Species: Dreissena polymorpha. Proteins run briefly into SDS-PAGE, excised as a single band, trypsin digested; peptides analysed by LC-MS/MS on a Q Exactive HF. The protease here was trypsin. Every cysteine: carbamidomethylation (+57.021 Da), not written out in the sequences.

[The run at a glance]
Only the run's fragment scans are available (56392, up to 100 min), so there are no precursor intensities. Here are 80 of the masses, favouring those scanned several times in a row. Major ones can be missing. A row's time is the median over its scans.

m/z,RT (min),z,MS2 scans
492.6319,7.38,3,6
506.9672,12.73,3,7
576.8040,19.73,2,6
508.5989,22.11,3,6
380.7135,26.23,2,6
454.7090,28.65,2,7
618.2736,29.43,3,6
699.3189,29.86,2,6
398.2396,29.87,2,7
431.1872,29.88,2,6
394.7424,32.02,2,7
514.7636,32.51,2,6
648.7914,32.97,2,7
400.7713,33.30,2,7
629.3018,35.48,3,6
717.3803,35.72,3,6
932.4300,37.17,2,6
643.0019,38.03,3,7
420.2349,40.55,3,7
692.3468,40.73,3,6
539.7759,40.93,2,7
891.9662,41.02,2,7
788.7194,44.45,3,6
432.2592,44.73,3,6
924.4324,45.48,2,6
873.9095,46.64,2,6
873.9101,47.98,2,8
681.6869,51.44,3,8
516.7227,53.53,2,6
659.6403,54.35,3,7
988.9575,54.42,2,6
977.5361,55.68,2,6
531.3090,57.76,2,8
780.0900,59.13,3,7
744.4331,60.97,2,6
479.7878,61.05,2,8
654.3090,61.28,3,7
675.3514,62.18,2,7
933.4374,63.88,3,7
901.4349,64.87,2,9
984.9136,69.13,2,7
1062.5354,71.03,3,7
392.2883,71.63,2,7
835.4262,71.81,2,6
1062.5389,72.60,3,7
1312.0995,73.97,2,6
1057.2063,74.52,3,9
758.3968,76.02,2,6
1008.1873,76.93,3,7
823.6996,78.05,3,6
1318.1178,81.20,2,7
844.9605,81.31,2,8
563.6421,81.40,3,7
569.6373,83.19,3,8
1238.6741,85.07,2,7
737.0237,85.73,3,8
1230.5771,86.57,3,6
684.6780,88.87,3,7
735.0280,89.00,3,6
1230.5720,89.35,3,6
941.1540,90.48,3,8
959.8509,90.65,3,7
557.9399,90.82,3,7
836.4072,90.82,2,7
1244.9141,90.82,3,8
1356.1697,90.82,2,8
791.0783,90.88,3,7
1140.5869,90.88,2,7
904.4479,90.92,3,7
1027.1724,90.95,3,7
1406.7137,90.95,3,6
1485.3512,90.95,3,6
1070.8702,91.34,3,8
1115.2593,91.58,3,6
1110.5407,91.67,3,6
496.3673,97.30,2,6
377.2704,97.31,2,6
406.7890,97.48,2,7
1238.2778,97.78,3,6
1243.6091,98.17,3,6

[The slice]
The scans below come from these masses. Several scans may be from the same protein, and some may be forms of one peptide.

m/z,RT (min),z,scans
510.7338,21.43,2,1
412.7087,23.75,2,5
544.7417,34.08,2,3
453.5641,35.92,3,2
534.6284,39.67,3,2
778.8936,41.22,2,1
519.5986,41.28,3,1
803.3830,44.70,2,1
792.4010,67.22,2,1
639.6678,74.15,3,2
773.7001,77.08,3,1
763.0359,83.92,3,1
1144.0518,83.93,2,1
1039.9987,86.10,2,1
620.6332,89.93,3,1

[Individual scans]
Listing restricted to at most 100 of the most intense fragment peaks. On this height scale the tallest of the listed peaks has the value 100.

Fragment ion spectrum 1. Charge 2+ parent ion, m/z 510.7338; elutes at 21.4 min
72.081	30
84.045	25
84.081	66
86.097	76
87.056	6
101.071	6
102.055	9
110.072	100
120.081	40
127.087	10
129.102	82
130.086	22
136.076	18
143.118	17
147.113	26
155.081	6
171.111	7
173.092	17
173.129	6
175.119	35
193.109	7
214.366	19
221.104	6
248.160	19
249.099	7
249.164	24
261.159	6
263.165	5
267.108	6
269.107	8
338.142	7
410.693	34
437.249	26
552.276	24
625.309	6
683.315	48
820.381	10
Sequence: AEHMDVYR
How sure: 0.99
Protein: Ectonucleotide pyrophosphatase/phosphodiesterase family member 5 (DPMN_032503, A0A9D4RKB4)
Labelled peaks:
72.081 → imm(V)
84.045 → imm(E-H2O)
102.055 → imm(E)
110.072 → imm(H)
136.076 → imm(Y)
173.092 → a2
175.119 → y1
249.099 → int(EH-H2O)
267.108 → int(EH)
269.107 → int(HM)
338.142 → b3
410.693 → y6²⁺
437.249 → y3
552.276 → y4
683.315 → y5
820.381 → y6

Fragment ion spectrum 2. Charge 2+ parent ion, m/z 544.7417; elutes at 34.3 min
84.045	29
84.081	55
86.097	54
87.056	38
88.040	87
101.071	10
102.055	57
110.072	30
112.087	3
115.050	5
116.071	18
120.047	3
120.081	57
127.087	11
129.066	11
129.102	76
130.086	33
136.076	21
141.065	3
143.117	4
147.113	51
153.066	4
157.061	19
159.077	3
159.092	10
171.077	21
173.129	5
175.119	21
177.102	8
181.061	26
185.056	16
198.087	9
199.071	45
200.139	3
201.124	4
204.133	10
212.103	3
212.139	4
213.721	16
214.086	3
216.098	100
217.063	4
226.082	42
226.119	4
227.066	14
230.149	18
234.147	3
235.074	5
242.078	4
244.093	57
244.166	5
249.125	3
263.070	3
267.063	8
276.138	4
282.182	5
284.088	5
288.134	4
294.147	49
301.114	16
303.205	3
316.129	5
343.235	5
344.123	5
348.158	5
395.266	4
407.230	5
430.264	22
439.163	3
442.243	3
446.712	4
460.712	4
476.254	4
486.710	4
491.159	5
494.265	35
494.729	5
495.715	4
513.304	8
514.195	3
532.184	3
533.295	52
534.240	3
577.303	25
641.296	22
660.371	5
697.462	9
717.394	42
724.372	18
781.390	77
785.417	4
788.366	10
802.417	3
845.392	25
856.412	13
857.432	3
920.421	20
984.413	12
Sequence: NEGFM(ox)SLM(ox)K
How sure: 0.99
Protein: ADP/ATP translocase (DPMN_023716, A0A9D4RBM8)
Labelled peaks:
84.045 → imm(E-H2O)
84.081 → imm(K-NH3)
86.097 → imm(L/I)
87.056 → a1
102.055 → imm(E)
120.081 → imm(F)
129.102 → y1-H2O
130.086 → y1-NH3
147.113 → y1
216.098 → a2
226.082 → b2-H2O
227.066 → b2-NH3
230.149 → y2-CH4SO
244.093 → b2
276.138 → y2-H2O
284.088 → b3-NH3
294.147 → y2
301.114 → b3
343.235 → y3-CH4SO
348.158 → int(M(ox)SL)
407.230 → y3
430.264 → y4-CH4SO
439.163 → int(GFM(ox)S)
476.254 → y4-H2O
494.265 → y4
577.303 → y5-CH4SO
641.296 → y5
724.372 → y6-CH4SO
781.390 → y7-CH4SO
788.366 → y6
845.392 → y7

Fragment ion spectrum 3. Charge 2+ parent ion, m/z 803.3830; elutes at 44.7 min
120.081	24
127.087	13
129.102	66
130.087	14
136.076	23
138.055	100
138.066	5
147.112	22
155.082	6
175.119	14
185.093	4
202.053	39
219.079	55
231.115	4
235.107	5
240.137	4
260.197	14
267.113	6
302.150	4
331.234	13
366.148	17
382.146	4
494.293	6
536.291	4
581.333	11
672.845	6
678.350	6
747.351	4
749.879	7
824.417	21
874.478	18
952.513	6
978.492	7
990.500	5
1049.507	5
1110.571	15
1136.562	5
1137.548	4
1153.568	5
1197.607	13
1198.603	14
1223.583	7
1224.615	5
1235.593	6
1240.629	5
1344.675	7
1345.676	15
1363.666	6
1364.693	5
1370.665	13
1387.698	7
Sequence: AM(ox)FSSAK(carb)NESYALK
How sure: 0.70
Protein: ADP/ATP translocase (DPMN_023716, A0A9D4RBM8), if the peptide is right
Labelled peaks:
120.081 → imm(F)
129.102 → y1-H2O
130.087 → y1-NH3
136.076 → imm(Y)
147.112 → y1
155.082 → b2-CH4SO
219.079 → b2
260.197 → y2
302.150 → b3-CH4SO
331.234 → y3
366.148 → b3
382.146 → int(M(ox)FS)
494.293 → y4
581.333 → y5
824.417 → y7
978.492 → y8-NH3
1049.507 → y9-NH3
1136.562 → y10-NH3
1153.568 → y10
1223.583 → y11-NH3
1240.629 → y11
1370.665 → y12-NH3
1387.698 → y12

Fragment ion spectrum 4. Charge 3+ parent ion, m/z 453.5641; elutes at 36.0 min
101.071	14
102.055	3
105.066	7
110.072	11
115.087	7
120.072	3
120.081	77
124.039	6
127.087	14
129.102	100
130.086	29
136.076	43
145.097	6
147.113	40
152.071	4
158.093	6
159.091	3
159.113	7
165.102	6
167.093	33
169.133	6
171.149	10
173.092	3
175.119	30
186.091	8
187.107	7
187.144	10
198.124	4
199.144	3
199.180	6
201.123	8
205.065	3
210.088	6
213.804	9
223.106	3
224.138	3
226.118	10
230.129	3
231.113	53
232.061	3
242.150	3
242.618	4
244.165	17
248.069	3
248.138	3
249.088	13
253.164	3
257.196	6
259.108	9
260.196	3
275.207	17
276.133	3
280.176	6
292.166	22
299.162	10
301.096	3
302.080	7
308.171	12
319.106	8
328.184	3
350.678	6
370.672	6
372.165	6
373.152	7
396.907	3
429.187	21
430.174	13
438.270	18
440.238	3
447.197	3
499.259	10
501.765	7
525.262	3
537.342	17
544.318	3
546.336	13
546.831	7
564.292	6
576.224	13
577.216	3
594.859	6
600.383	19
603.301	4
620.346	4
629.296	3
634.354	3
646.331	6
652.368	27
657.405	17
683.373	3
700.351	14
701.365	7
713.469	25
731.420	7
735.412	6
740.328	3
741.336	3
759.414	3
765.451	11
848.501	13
Sequence: QFNGM(ox)IDVYKK
How sure: 0.99
Protein: ADP/ATP translocase (DPMN_023716, A0A9D4RBM8)
Labelled peaks:
101.071 → a1
120.081 → imm(F)
129.102 → y1-H2O
130.086 → y1-NH3
136.076 → imm(Y)
147.113 → y1
248.138 → a2
257.196 → y2-H2O
259.108 → b2-NH3
275.207 → y2
276.133 → b2
319.106 → int(NGM(ox))
328.184 → int(IDV)
372.165 → b3-H2O
373.152 → b3-NH3
429.187 → b4-H2O
430.174 → b4-NH3
438.270 → y3
447.197 → b4
537.342 → y4
576.224 → b5-H2O
577.216 → b5-NH3
634.354 → y5-H2O
652.368 → y5
765.451 → y6

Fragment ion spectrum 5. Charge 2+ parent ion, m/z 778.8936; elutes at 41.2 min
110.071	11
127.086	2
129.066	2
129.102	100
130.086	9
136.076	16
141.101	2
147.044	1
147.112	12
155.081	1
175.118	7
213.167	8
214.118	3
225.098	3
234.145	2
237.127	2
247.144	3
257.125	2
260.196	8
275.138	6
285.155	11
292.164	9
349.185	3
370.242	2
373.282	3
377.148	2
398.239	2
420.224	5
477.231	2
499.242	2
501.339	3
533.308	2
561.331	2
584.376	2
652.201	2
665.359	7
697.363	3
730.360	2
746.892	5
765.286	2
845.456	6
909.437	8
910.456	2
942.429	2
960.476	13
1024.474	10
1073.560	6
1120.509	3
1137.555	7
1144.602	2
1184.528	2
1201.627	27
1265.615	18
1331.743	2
Sequence: YKGAIDCTM(ox)QILK
How sure: 0.99
Protein: ADP/ATP translocase (DPMN_023716, A0A9D4RBM8)
Labelled peaks:
129.102 → y1-H2O
130.086 → y1-NH3
136.076 → imm(Y)
147.112 → y1
260.196 → y2
275.138 → b2-NH3
292.164 → b2
349.185 → b3
370.242 → int(KGAI)
373.282 → y3
377.148 → int(TM(ox)Q)
420.224 → b4
501.339 → y4
533.308 → b5
584.376 → y5-CH4SO
665.359 → y12-CH4SO²⁺
697.363 → y12²⁺
746.892 → p-CH4SO²⁺
845.456 → y7-CH4SO
909.437 → y7
960.476 → y8-CH4SO
1024.474 → y8
1073.560 → y9-CH4SO
1120.509 → b10-CH4SO
1137.555 → y9
1144.602 → y10-CH4SO
1201.627 → y11-CH4SO
1265.615 → y11

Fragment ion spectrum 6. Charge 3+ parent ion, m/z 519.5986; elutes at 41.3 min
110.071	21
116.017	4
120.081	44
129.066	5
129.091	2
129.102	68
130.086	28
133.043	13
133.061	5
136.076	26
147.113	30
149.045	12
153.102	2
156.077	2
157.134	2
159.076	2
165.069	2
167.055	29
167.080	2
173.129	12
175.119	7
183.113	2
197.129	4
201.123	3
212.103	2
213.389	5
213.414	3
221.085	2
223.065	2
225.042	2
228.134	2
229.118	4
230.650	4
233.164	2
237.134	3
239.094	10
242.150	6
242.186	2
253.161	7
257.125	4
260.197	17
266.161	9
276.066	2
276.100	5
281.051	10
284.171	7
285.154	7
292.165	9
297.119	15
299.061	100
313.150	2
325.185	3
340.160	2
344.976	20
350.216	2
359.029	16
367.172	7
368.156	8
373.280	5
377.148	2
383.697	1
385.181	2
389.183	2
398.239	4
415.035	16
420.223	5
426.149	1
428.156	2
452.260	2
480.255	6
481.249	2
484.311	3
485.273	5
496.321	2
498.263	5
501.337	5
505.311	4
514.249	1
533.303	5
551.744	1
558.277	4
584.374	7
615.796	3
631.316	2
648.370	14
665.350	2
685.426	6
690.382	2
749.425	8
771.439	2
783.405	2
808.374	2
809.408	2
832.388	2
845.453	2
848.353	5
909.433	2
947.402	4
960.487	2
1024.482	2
Same neutral mass as scan 5, at another charge and at about the same time. The peaks in common include scan 5's b2, b4, b5, y1, y2, y3, y4 and y8.
Sequence: YKGAIDCTM(ox)QILK
How sure: 0.99
Protein: ADP/ATP translocase (DPMN_023716, A0A9D4RBM8)
Labelled peaks:
129.102 → y1-H2O
130.086 → y1-NH3
133.043 → imm(C(cam))
136.076 → imm(Y)
147.113 → y1
242.150 → int(GAI)
242.186 → y2-H2O
260.197 → y2
292.165 → b2
373.280 → y3
377.148 → int(TM(ox)Q)
389.183 → int(M(ox)QI)
420.223 → b4
484.311 → y4-NH3
498.263 → p-CH4SO³⁺
501.337 → y4
505.311 → a5
533.303 → b5
584.374 → y5-CH4SO
631.316 → b6-NH3
648.370 → y5
685.426 → y6-CH4SO
749.425 → y6
808.374 → b7
845.453 → y7-CH4SO
1024.482 → y8

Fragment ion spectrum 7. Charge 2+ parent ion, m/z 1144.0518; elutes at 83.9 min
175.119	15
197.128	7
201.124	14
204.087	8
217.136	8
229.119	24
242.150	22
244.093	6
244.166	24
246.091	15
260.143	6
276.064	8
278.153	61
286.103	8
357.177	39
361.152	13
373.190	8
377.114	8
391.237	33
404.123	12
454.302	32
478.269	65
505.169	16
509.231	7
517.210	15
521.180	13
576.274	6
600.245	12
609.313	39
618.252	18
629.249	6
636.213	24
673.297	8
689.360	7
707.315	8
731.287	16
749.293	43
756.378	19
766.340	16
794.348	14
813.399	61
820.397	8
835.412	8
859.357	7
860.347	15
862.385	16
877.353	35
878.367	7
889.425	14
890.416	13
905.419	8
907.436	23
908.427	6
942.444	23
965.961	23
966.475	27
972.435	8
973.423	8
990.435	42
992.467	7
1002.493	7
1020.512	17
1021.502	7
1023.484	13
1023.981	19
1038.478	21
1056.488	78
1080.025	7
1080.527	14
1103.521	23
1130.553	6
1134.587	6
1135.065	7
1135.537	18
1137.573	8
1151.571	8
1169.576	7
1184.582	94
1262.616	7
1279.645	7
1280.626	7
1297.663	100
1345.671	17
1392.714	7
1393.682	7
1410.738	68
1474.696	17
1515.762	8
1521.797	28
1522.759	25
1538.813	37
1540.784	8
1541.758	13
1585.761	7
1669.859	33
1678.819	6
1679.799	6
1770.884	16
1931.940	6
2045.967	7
Sequence: GAIDCTMQILKNEGFMSLMK
How sure: 0.99
Protein: ADP/ATP translocase (DPMN_023716, A0A9D4RBM8)
Labelled peaks:
201.124 → int(SL)
229.119 → int(ID)
242.150 → b3
244.093 → int(NE)
260.143 → y2-H2O
276.064 → int(DC)
278.153 → y2
357.177 → b4
361.152 → int(TMQ)
373.190 → int(MQI)
377.114 → int(DCT)
391.237 → y3
478.269 → y4
517.210 → b5
600.245 → b6-H2O
609.313 → y5
618.252 → b6
731.287 → b7-H2O
749.293 → b7
756.378 → y6
813.399 → y7
835.412 → y14²⁺
859.357 → b8-H2O
877.353 → b8
905.419 → b16²⁺
942.444 → y8
965.961 → y16²⁺
972.435 → b9-H2O
973.423 → b9-NH3
990.435 → b9
1023.484 → y17²⁺
1023.981 → y17²⁺ M+1
1038.478 → y9-H2O
1056.488 → y9
1080.025 → y18²⁺
1080.527 → y18²⁺ M+1
1103.521 → b10
1135.065 → p-H2O²⁺
1135.537 → p-NH3²⁺
1184.582 → y10
1279.645 → y11-H2O
1280.626 → y11-NH3
1297.663 → y11
1345.671 → b12
1392.714 → y12-H2O
1410.738 → y12
1474.696 → b13
1521.797 → y13-NH3
1538.813 → y13
1669.859 → y14
1678.819 → b15
1770.884 → y15
2045.967 → y17

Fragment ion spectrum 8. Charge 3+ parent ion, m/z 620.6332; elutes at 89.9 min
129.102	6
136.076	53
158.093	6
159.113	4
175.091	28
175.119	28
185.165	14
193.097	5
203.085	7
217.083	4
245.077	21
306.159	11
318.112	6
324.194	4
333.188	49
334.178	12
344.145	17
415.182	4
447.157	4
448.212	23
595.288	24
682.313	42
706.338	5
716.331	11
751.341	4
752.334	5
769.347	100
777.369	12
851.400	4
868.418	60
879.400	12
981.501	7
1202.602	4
Sequence: AMDEVLGYIVSSFDSAR
How sure: 0.99
Protein: Ectonucleotide pyrophosphatase/phosphodiesterase family member 5 (DPMN_032503, A0A9D4RKB4)
Labelled peaks:
136.076 → imm(Y)
158.093 → y1-NH3
175.091 → a2
175.119 → y1
203.085 → b2
217.083 → int(DE-CO)
245.077 → int(DE)
318.112 → b3
333.188 → y3
334.178 → int(LGY)
344.145 → int(DEV)
447.157 → b4
448.212 → y4
595.288 → y5
682.313 → y6
716.331 → b7
751.341 → y7-H2O
752.334 → y7-NH3
769.347 → y7
851.400 → y8-NH3
868.418 → y8
879.400 → b8
981.501 → y9

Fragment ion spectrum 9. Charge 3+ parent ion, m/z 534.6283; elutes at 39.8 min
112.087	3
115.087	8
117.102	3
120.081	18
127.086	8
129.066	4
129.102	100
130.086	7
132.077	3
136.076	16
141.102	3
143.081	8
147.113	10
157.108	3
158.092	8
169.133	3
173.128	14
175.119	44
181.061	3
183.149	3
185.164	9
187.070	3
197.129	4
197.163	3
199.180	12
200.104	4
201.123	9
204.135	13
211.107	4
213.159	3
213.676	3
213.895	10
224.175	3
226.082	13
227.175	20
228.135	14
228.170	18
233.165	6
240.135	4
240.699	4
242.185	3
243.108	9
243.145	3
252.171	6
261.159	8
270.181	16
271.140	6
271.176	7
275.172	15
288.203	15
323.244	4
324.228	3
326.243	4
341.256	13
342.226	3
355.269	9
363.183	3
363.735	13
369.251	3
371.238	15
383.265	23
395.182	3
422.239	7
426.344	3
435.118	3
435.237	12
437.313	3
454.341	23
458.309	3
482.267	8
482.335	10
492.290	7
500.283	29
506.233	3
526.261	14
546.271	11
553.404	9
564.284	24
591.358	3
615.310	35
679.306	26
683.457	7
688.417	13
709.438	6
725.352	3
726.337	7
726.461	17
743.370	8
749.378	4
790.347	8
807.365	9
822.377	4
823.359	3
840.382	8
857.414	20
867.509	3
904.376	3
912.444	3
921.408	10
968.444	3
Sequence: VKLLVQNQDEM(ox)IR
How sure: 0.99
Protein: ADP/ATP translocase (DPMN_023716, A0A9D4RBM8)
Labelled peaks:
112.087 → imm(R-NH3)
157.108 → y1-H2O
158.092 → y1-NH3
175.119 → y1
228.170 → b2
271.176 → y2-NH3
288.203 → y2
323.244 → b3-H2O
324.228 → b3-NH3
326.243 → int(LLV)
341.256 → b3
355.269 → int(KLL)
371.238 → y3-CH4SO
395.182 → y6-H2O²⁺
426.344 → a4
435.237 → y3
437.313 → b4-NH3
454.341 → b4
500.283 → y4-CH4SO
546.271 → y4-H2O
553.404 → b5
564.284 → y4
615.310 → y5-CH4SO
679.306 → y5
743.370 → y6-CH4SO
790.347 → y6-NH3
807.365 → y6
857.414 → y7-CH4SO
904.376 → y7-NH3
921.408 → y7

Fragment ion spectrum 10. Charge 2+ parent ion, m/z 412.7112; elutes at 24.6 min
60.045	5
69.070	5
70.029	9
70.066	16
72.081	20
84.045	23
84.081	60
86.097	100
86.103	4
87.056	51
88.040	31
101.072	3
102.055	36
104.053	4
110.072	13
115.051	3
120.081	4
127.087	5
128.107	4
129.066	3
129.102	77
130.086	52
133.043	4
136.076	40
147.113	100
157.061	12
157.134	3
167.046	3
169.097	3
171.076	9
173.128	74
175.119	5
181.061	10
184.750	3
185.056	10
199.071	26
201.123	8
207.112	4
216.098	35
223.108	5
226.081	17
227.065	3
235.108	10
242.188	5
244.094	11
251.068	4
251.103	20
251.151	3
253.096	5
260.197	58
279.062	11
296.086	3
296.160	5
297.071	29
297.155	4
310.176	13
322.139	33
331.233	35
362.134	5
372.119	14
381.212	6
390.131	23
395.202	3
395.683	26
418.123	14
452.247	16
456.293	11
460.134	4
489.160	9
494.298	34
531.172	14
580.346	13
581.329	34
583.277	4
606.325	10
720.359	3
Sequence: NESYALK
How sure: 0.80
Protein: ADP/ATP translocase (DPMN_023716, A0A9D4RBM8), if the peptide is right
Labelled peaks:
60.045 → imm(S)
84.045 → imm(E-H2O)
84.081 → imm(K-NH3)
86.097 → imm(L/I)
87.056 → a1
102.055 → imm(E)
129.102 → y1-H2O
130.086 → y1-NH3
136.076 → imm(Y)
147.113 → y1
207.112 → int(YA-CO)
216.098 → a2
223.108 → int(SY-CO)
226.081 → b2-H2O
227.065 → b2-NH3
235.108 → int(YA)
242.188 → y2-H2O
244.094 → b2
251.103 → int(SY)
260.197 → y2
322.139 → int(SYA)
331.233 → y3
494.298 → y4
581.329 → y5

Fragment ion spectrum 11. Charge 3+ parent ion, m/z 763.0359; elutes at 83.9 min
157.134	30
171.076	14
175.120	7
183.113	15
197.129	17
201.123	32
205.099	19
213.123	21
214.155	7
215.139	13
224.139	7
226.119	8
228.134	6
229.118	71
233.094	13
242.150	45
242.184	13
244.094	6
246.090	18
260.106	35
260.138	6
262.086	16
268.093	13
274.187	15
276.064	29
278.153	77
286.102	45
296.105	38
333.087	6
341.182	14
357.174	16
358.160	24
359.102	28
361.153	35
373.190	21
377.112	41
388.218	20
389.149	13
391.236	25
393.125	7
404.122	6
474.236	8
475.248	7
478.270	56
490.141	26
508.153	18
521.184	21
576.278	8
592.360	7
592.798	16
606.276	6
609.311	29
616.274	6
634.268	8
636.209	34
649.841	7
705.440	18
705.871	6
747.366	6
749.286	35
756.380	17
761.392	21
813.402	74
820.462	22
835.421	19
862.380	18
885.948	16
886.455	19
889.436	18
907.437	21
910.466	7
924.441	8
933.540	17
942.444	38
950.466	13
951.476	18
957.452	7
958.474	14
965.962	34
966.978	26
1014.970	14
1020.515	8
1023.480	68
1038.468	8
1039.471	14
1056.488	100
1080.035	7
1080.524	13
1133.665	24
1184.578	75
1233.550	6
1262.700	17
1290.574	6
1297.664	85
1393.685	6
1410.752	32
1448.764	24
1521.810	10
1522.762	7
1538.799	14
Same neutral mass as scan 7, in a different charge state and at about the same time. Shared peaks include scan 7's y10, y11, y12, y13, y14²⁺, y16²⁺, y17²⁺ and y18²⁺.
Sequence: GAIDCTMQILKNEGFMSLMK
How sure: 0.99
Protein: ADP/ATP translocase (DPMN_023716, A0A9D4RBM8)
Labelled peaks:
183.113 → int(SL-H2O)
201.123 → int(SL)
205.099 → int(GF)
214.155 → a3
224.139 → b3-H2O
229.118 → int(ID)
233.094 → int(TM)
242.150 → b3
242.184 → int(LK)
244.094 → int(NE)
260.106 → int(MQ)
262.086 → int(CT)
276.064 → int(DC)
278.153 → y2
357.174 → b4
359.102 → int(DCT-H2O)
361.153 → int(TMQ)
373.190 → int(MQI)
377.112 → int(DCT)
389.149 → int(IDC)
391.236 → y3
393.125 → int(CTM)
474.236 → int(TMQI)
478.270 → y4
508.153 → int(DCTM)
521.184 → int(CTMQ)
592.798 → y10²⁺
609.311 → y5
705.871 → y12²⁺
749.286 → b7
756.380 → y6
761.392 → y13-NH3²⁺
813.402 → y7
835.421 → y14²⁺
885.948 → y15²⁺
886.455 → y15²⁺ M+1
924.441 → y8-H2O
942.444 → y8
957.452 → y16-NH3²⁺
965.962 → y16²⁺
1014.970 → y17-NH3²⁺
1023.480 → y17²⁺
1038.468 → y9-H2O
1039.471 → y9-NH3
1056.488 → y9
1080.035 → y18²⁺
1184.578 → y10
1297.664 → y11
1410.752 → y12
1538.799 → y13

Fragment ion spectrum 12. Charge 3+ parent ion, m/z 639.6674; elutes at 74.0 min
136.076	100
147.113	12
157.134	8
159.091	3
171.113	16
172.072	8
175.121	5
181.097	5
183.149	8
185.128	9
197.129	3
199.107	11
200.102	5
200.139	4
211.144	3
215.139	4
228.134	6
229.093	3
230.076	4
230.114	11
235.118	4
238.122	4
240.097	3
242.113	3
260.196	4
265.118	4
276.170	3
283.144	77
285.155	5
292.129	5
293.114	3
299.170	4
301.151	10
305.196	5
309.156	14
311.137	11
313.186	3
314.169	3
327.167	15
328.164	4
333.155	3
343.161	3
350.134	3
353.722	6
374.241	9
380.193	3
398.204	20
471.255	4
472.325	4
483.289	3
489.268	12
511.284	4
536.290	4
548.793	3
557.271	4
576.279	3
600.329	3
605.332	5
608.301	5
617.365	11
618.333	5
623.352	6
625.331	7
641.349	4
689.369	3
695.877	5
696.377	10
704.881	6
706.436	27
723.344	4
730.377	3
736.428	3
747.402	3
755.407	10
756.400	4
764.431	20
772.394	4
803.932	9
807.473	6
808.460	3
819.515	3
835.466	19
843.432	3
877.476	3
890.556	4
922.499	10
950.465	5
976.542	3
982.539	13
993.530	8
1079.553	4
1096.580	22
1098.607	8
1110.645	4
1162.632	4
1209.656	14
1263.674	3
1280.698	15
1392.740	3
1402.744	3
Sequence: YFPTQALNFAFKDNIK
How sure: 0.98
Protein: ADP/ATP translocase (DPMN_023716, A0A9D4RBM8)
Labelled peaks:
136.076 → imm(Y)
147.113 → y1
157.134 → int(AL-CO)
171.113 → int(PT-CO)
181.097 → int(PT-H2O)
185.128 → int(AL)
199.107 → int(PT)
200.102 → int(QA)
200.139 → int(LN-CO)
228.134 → int(LN)
230.076 → int(DN)
230.114 → int(TQ)
260.196 → y2
276.170 → int(FK)
283.144 → a2
299.170 → int(ALN)
301.151 → int(TQA)
309.156 → int(PTQ-H2O)
311.137 → b2
313.186 → int(QAL)
327.167 → int(PTQ)
333.155 → int(NFA)
343.161 → int(DNI)
374.241 → y3
380.193 → a3
398.204 → int(PTQA)
471.255 → y4-H2O
489.268 → y4
511.284 → int(PTQAL)
536.290 → y14³⁺
548.793 → y9²⁺
600.329 → y5-NH3
605.332 → y10²⁺
617.365 → y5
625.331 → int(PTQALN)
695.877 → y12-H2O²⁺
696.377 → y12-NH3²⁺
704.881 → y12²⁺
747.402 → y6-NH3
755.407 → y13²⁺
764.431 → y6
803.932 → y14²⁺
835.466 → y7
877.476 → y15²⁺
982.539 → y8
1079.553 → y9-NH3
1096.580 → y9
1209.656 → y10
1263.674 → y11-NH3
1280.698 → y11

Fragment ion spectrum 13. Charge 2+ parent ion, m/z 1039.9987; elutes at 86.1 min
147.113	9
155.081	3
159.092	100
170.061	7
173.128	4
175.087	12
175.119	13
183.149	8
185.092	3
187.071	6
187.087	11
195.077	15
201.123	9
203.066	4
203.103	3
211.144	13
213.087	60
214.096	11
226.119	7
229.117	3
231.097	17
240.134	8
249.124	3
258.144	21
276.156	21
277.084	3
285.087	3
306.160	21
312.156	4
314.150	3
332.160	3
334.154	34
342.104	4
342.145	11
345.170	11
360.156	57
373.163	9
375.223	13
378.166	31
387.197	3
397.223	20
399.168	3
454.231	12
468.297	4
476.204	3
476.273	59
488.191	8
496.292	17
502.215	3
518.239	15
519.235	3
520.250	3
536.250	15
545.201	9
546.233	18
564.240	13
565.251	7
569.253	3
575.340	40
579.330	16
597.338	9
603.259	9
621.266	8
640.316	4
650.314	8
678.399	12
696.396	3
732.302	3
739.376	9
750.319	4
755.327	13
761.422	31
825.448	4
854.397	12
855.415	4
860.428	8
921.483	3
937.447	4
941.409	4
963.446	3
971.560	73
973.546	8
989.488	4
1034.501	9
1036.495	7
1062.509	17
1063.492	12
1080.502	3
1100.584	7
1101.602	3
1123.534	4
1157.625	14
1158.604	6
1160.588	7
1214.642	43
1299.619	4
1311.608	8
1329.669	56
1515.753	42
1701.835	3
Sequence: ETFWWDGGEPLWVTVEK
How sure: 0.99
Protein: Ectonucleotide pyrophosphatase/phosphodiesterase family member 5 (DPMN_032503, A0A9D4RKB4)
Labelled peaks:
147.113 → y1
159.092 → imm(W)
173.128 → int(VT-CO)
183.149 → int(PL-CO)
187.071 → int(GE)
201.123 → int(VT)
203.103 → a2
211.144 → int(PL)
213.087 → b2-H2O
229.117 → int(VE)
231.097 → b2
249.124 → int(TF)
258.144 → y2-H2O
276.156 → y2
306.160 → int(FW-CO)
334.154 → int(FW)
360.156 → b3-H2O
375.223 → y3
378.166 → b3
397.223 → int(PLW)
476.273 → y4
488.191 → int(WWD)
496.292 → int(PLWV)
536.250 → a4
546.233 → b4-H2O
564.240 → b4
575.340 → y5
597.338 → int(PLWVT)
732.302 → b5-H2O
750.319 → b5
761.422 → y6
971.560 → y8
1100.584 → y9
1157.625 → y10
1214.642 → y11
1329.669 → y12
1515.753 → y13
1701.835 → y14

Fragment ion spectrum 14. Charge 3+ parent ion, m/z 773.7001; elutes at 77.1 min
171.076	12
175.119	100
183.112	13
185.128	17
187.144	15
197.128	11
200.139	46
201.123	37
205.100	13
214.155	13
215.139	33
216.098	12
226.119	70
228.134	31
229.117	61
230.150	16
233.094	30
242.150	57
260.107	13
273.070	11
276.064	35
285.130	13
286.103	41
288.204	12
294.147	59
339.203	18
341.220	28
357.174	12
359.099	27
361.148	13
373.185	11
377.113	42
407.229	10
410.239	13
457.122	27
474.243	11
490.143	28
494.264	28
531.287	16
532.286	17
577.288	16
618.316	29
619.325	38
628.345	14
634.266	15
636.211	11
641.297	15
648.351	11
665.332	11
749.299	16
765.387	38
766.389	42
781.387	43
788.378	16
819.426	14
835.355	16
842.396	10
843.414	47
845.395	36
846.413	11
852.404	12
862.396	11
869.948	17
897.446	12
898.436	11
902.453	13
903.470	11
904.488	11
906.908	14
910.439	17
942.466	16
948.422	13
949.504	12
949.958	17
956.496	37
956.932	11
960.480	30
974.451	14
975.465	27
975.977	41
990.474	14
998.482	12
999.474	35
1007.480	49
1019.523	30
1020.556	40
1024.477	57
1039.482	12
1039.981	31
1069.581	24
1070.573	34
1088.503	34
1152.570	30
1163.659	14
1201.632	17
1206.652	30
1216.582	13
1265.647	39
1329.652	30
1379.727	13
Against scan 7, this peptide measures about 31.99 Da heavier. The peaks in common include that scan's b3, b4 and b7. Shifted by that mass: that scan's y5 to 641.297, y6 to 788.378, y7 to 845.395, y8 to 974.451, y10 to 1216.582.
Sequence: GAIDCTMQILKNEGFM(ox)SLM(ox)K
How sure: 0.99
Protein: ADP/ATP translocase (DPMN_023716, A0A9D4RBM8)
Labelled peaks:
214.155 → a3
230.150 → y2-CH4SO
242.150 → b3
294.147 → y2
357.174 → b4
407.229 → y3
494.264 → y4
641.297 → y5
665.332 → y11²⁺
749.299 → b7
781.387 → y7-CH4SO
788.378 → y6
845.395 → y7
910.439 → y8-CH4SO
948.422 → b17-NH3²⁺
956.932 → b17²⁺
974.451 → y8
1007.480 → y17-CH4SO²⁺
1024.477 → y9-CH4SO
1039.482 → y17²⁺
1152.570 → y10-CH4SO
1216.582 → y10
1329.652 → y11

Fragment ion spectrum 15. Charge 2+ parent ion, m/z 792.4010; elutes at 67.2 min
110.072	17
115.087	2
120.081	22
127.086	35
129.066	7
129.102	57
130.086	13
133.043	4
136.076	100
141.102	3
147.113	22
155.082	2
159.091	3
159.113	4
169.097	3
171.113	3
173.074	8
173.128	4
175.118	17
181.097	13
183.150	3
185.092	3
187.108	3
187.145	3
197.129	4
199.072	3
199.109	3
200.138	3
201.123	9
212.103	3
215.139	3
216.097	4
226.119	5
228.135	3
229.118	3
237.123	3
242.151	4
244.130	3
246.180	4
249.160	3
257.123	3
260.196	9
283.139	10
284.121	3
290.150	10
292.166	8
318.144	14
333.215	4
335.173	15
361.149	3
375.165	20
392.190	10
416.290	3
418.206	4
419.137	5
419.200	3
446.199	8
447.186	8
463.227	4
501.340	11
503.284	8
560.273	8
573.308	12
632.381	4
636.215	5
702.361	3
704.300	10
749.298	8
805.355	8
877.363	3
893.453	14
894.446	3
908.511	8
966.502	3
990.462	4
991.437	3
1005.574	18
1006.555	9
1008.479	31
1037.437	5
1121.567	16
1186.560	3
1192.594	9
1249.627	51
Relative to scan 6, this peptide measures about 27.01 Da heavier. The peaks in common include that scan's y1, y2 and y4.
Sequence: YK(carb)GAIDCTMQILK
How sure: 0.90
Protein: ADP/ATP translocase (DPMN_023716, A0A9D4RBM8)
Labelled peaks:
129.066 → int(GA)
129.102 → y1-H2O
130.086 → y1-NH3
133.043 → imm(C(cam))
136.076 → imm(Y)
147.113 → y1
201.123 → int(ID-CO)
229.118 → int(ID)
242.151 → int(QI)
260.196 → y2
318.144 → b2-NH3
335.173 → b2
375.165 → b3-NH3
392.190 → b3
446.199 → b4-NH3
463.227 → b4
501.340 → y4
632.381 → y5
702.361 → y12-NH3²⁺
893.453 → y7
990.462 → y8-H2O
1008.479 → y8
1121.567 → y9
1192.594 → y10
1249.627 → y11

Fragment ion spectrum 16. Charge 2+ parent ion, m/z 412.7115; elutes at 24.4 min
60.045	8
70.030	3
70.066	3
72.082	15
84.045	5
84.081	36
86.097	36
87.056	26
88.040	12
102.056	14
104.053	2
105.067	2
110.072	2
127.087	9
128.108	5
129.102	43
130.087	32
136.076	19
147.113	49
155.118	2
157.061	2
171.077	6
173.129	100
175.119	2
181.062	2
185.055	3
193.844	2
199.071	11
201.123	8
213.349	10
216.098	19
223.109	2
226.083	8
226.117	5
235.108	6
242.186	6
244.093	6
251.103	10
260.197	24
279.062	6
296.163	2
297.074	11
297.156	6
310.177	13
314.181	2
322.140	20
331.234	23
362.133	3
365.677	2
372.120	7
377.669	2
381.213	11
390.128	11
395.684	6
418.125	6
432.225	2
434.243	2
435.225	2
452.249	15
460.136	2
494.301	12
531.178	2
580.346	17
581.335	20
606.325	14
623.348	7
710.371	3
Sequence: NESYALK
How sure: 0.95
Protein: ADP/ATP translocase (DPMN_023716, A0A9D4RBM8)
Labelled peaks:
60.045 → imm(S)
84.045 → imm(E-H2O)
84.081 → imm(K-NH3)
86.097 → imm(L/I)
87.056 → a1
102.056 → imm(E)
129.102 → y1-H2O
130.087 → y1-NH3
136.076 → imm(Y)
147.113 → y1
216.098 → a2
226.083 → b2-H2O
242.186 → y2-H2O
244.093 → b2
260.197 → y2
322.140 → int(SYA)
331.234 → y3
435.225 → int(SYAL)
494.301 → y4
581.335 → y5
710.371 → y6

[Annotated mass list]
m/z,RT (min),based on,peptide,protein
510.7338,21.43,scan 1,AEHMDVYR,Ectonucleotide pyrophosphatase/phosphodiesterase family member 5 (A0A9D4RKB4)
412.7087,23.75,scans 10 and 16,NESYALK,ADP/ATP translocase (A0A9D4RBM8)
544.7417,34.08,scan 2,NEGFM(ox)SLM(ox)K,ADP/ATP translocase (A0A9D4RBM8)
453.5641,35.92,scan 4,QFNGM(ox)IDVYKK,ADP/ATP translocase (A0A9D4RBM8)
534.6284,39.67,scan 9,VKLLVQNQDEM(ox)IR,ADP/ATP translocase (A0A9D4RBM8)
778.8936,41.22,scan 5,YKGAIDCTM(ox)QILK,ADP/ATP translocase (A0A9D4RBM8)
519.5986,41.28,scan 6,YKGAIDCTM(ox)QILK,ADP/ATP translocase (A0A9D4RBM8)
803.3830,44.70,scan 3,AM(ox)FSSAK(carb)NESYALK (uncertain),"ADP/ATP translocase (A0A9D4RBM8), if the peptide is right"
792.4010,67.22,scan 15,YK(carb)GAIDCTMQILK,ADP/ATP translocase (A0A9D4RBM8)
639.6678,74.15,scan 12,YFPTQALNFAFKDNIK,ADP/ATP translocase (A0A9D4RBM8)
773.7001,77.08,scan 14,GAIDCTMQILKNEGFM(ox)SLM(ox)K,ADP/ATP translocase (A0A9D4RBM8)
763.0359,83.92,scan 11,GAIDCTMQILKNEGFMSLMK,ADP/ATP translocase (A0A9D4RBM8)
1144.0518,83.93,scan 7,GAIDCTMQILKNEGFMSLMK,ADP/ATP translocase (A0A9D4RBM8)
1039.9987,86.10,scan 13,ETFWWDGGEPLWVTVEK,Ectonucleotide pyrophosphatase/phosphodiesterase family member 5 (A0A9D4RKB4)
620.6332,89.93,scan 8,AMDEVLGYIVSSFDSAR,Ectonucleotide pyrophosphatase/phosphodiesterase family member 5 (A0A9D4RKB4)

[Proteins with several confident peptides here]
- Scans 1, 8 and 13: 3 peptides of Ectonucleotide pyrophosphatase/phosphodiesterase family member 5 (DPMN_032503, A0A9D4RKB4). These scans cover residues 102-118, 200-216 and 281-288 of its 424 residues.
- Scans 2, 4, 5, 6, 7, 9, 11, 12, 14, 15 and 16: 7 peptides of ADP/ATP translocase (DPMN_023716, A0A9D4RBM8). These scans cover residues 38-50, 88-103, 111-117, 160-170 and 254-275 of its 310 residues. Scans 3 and 10 may belong here too.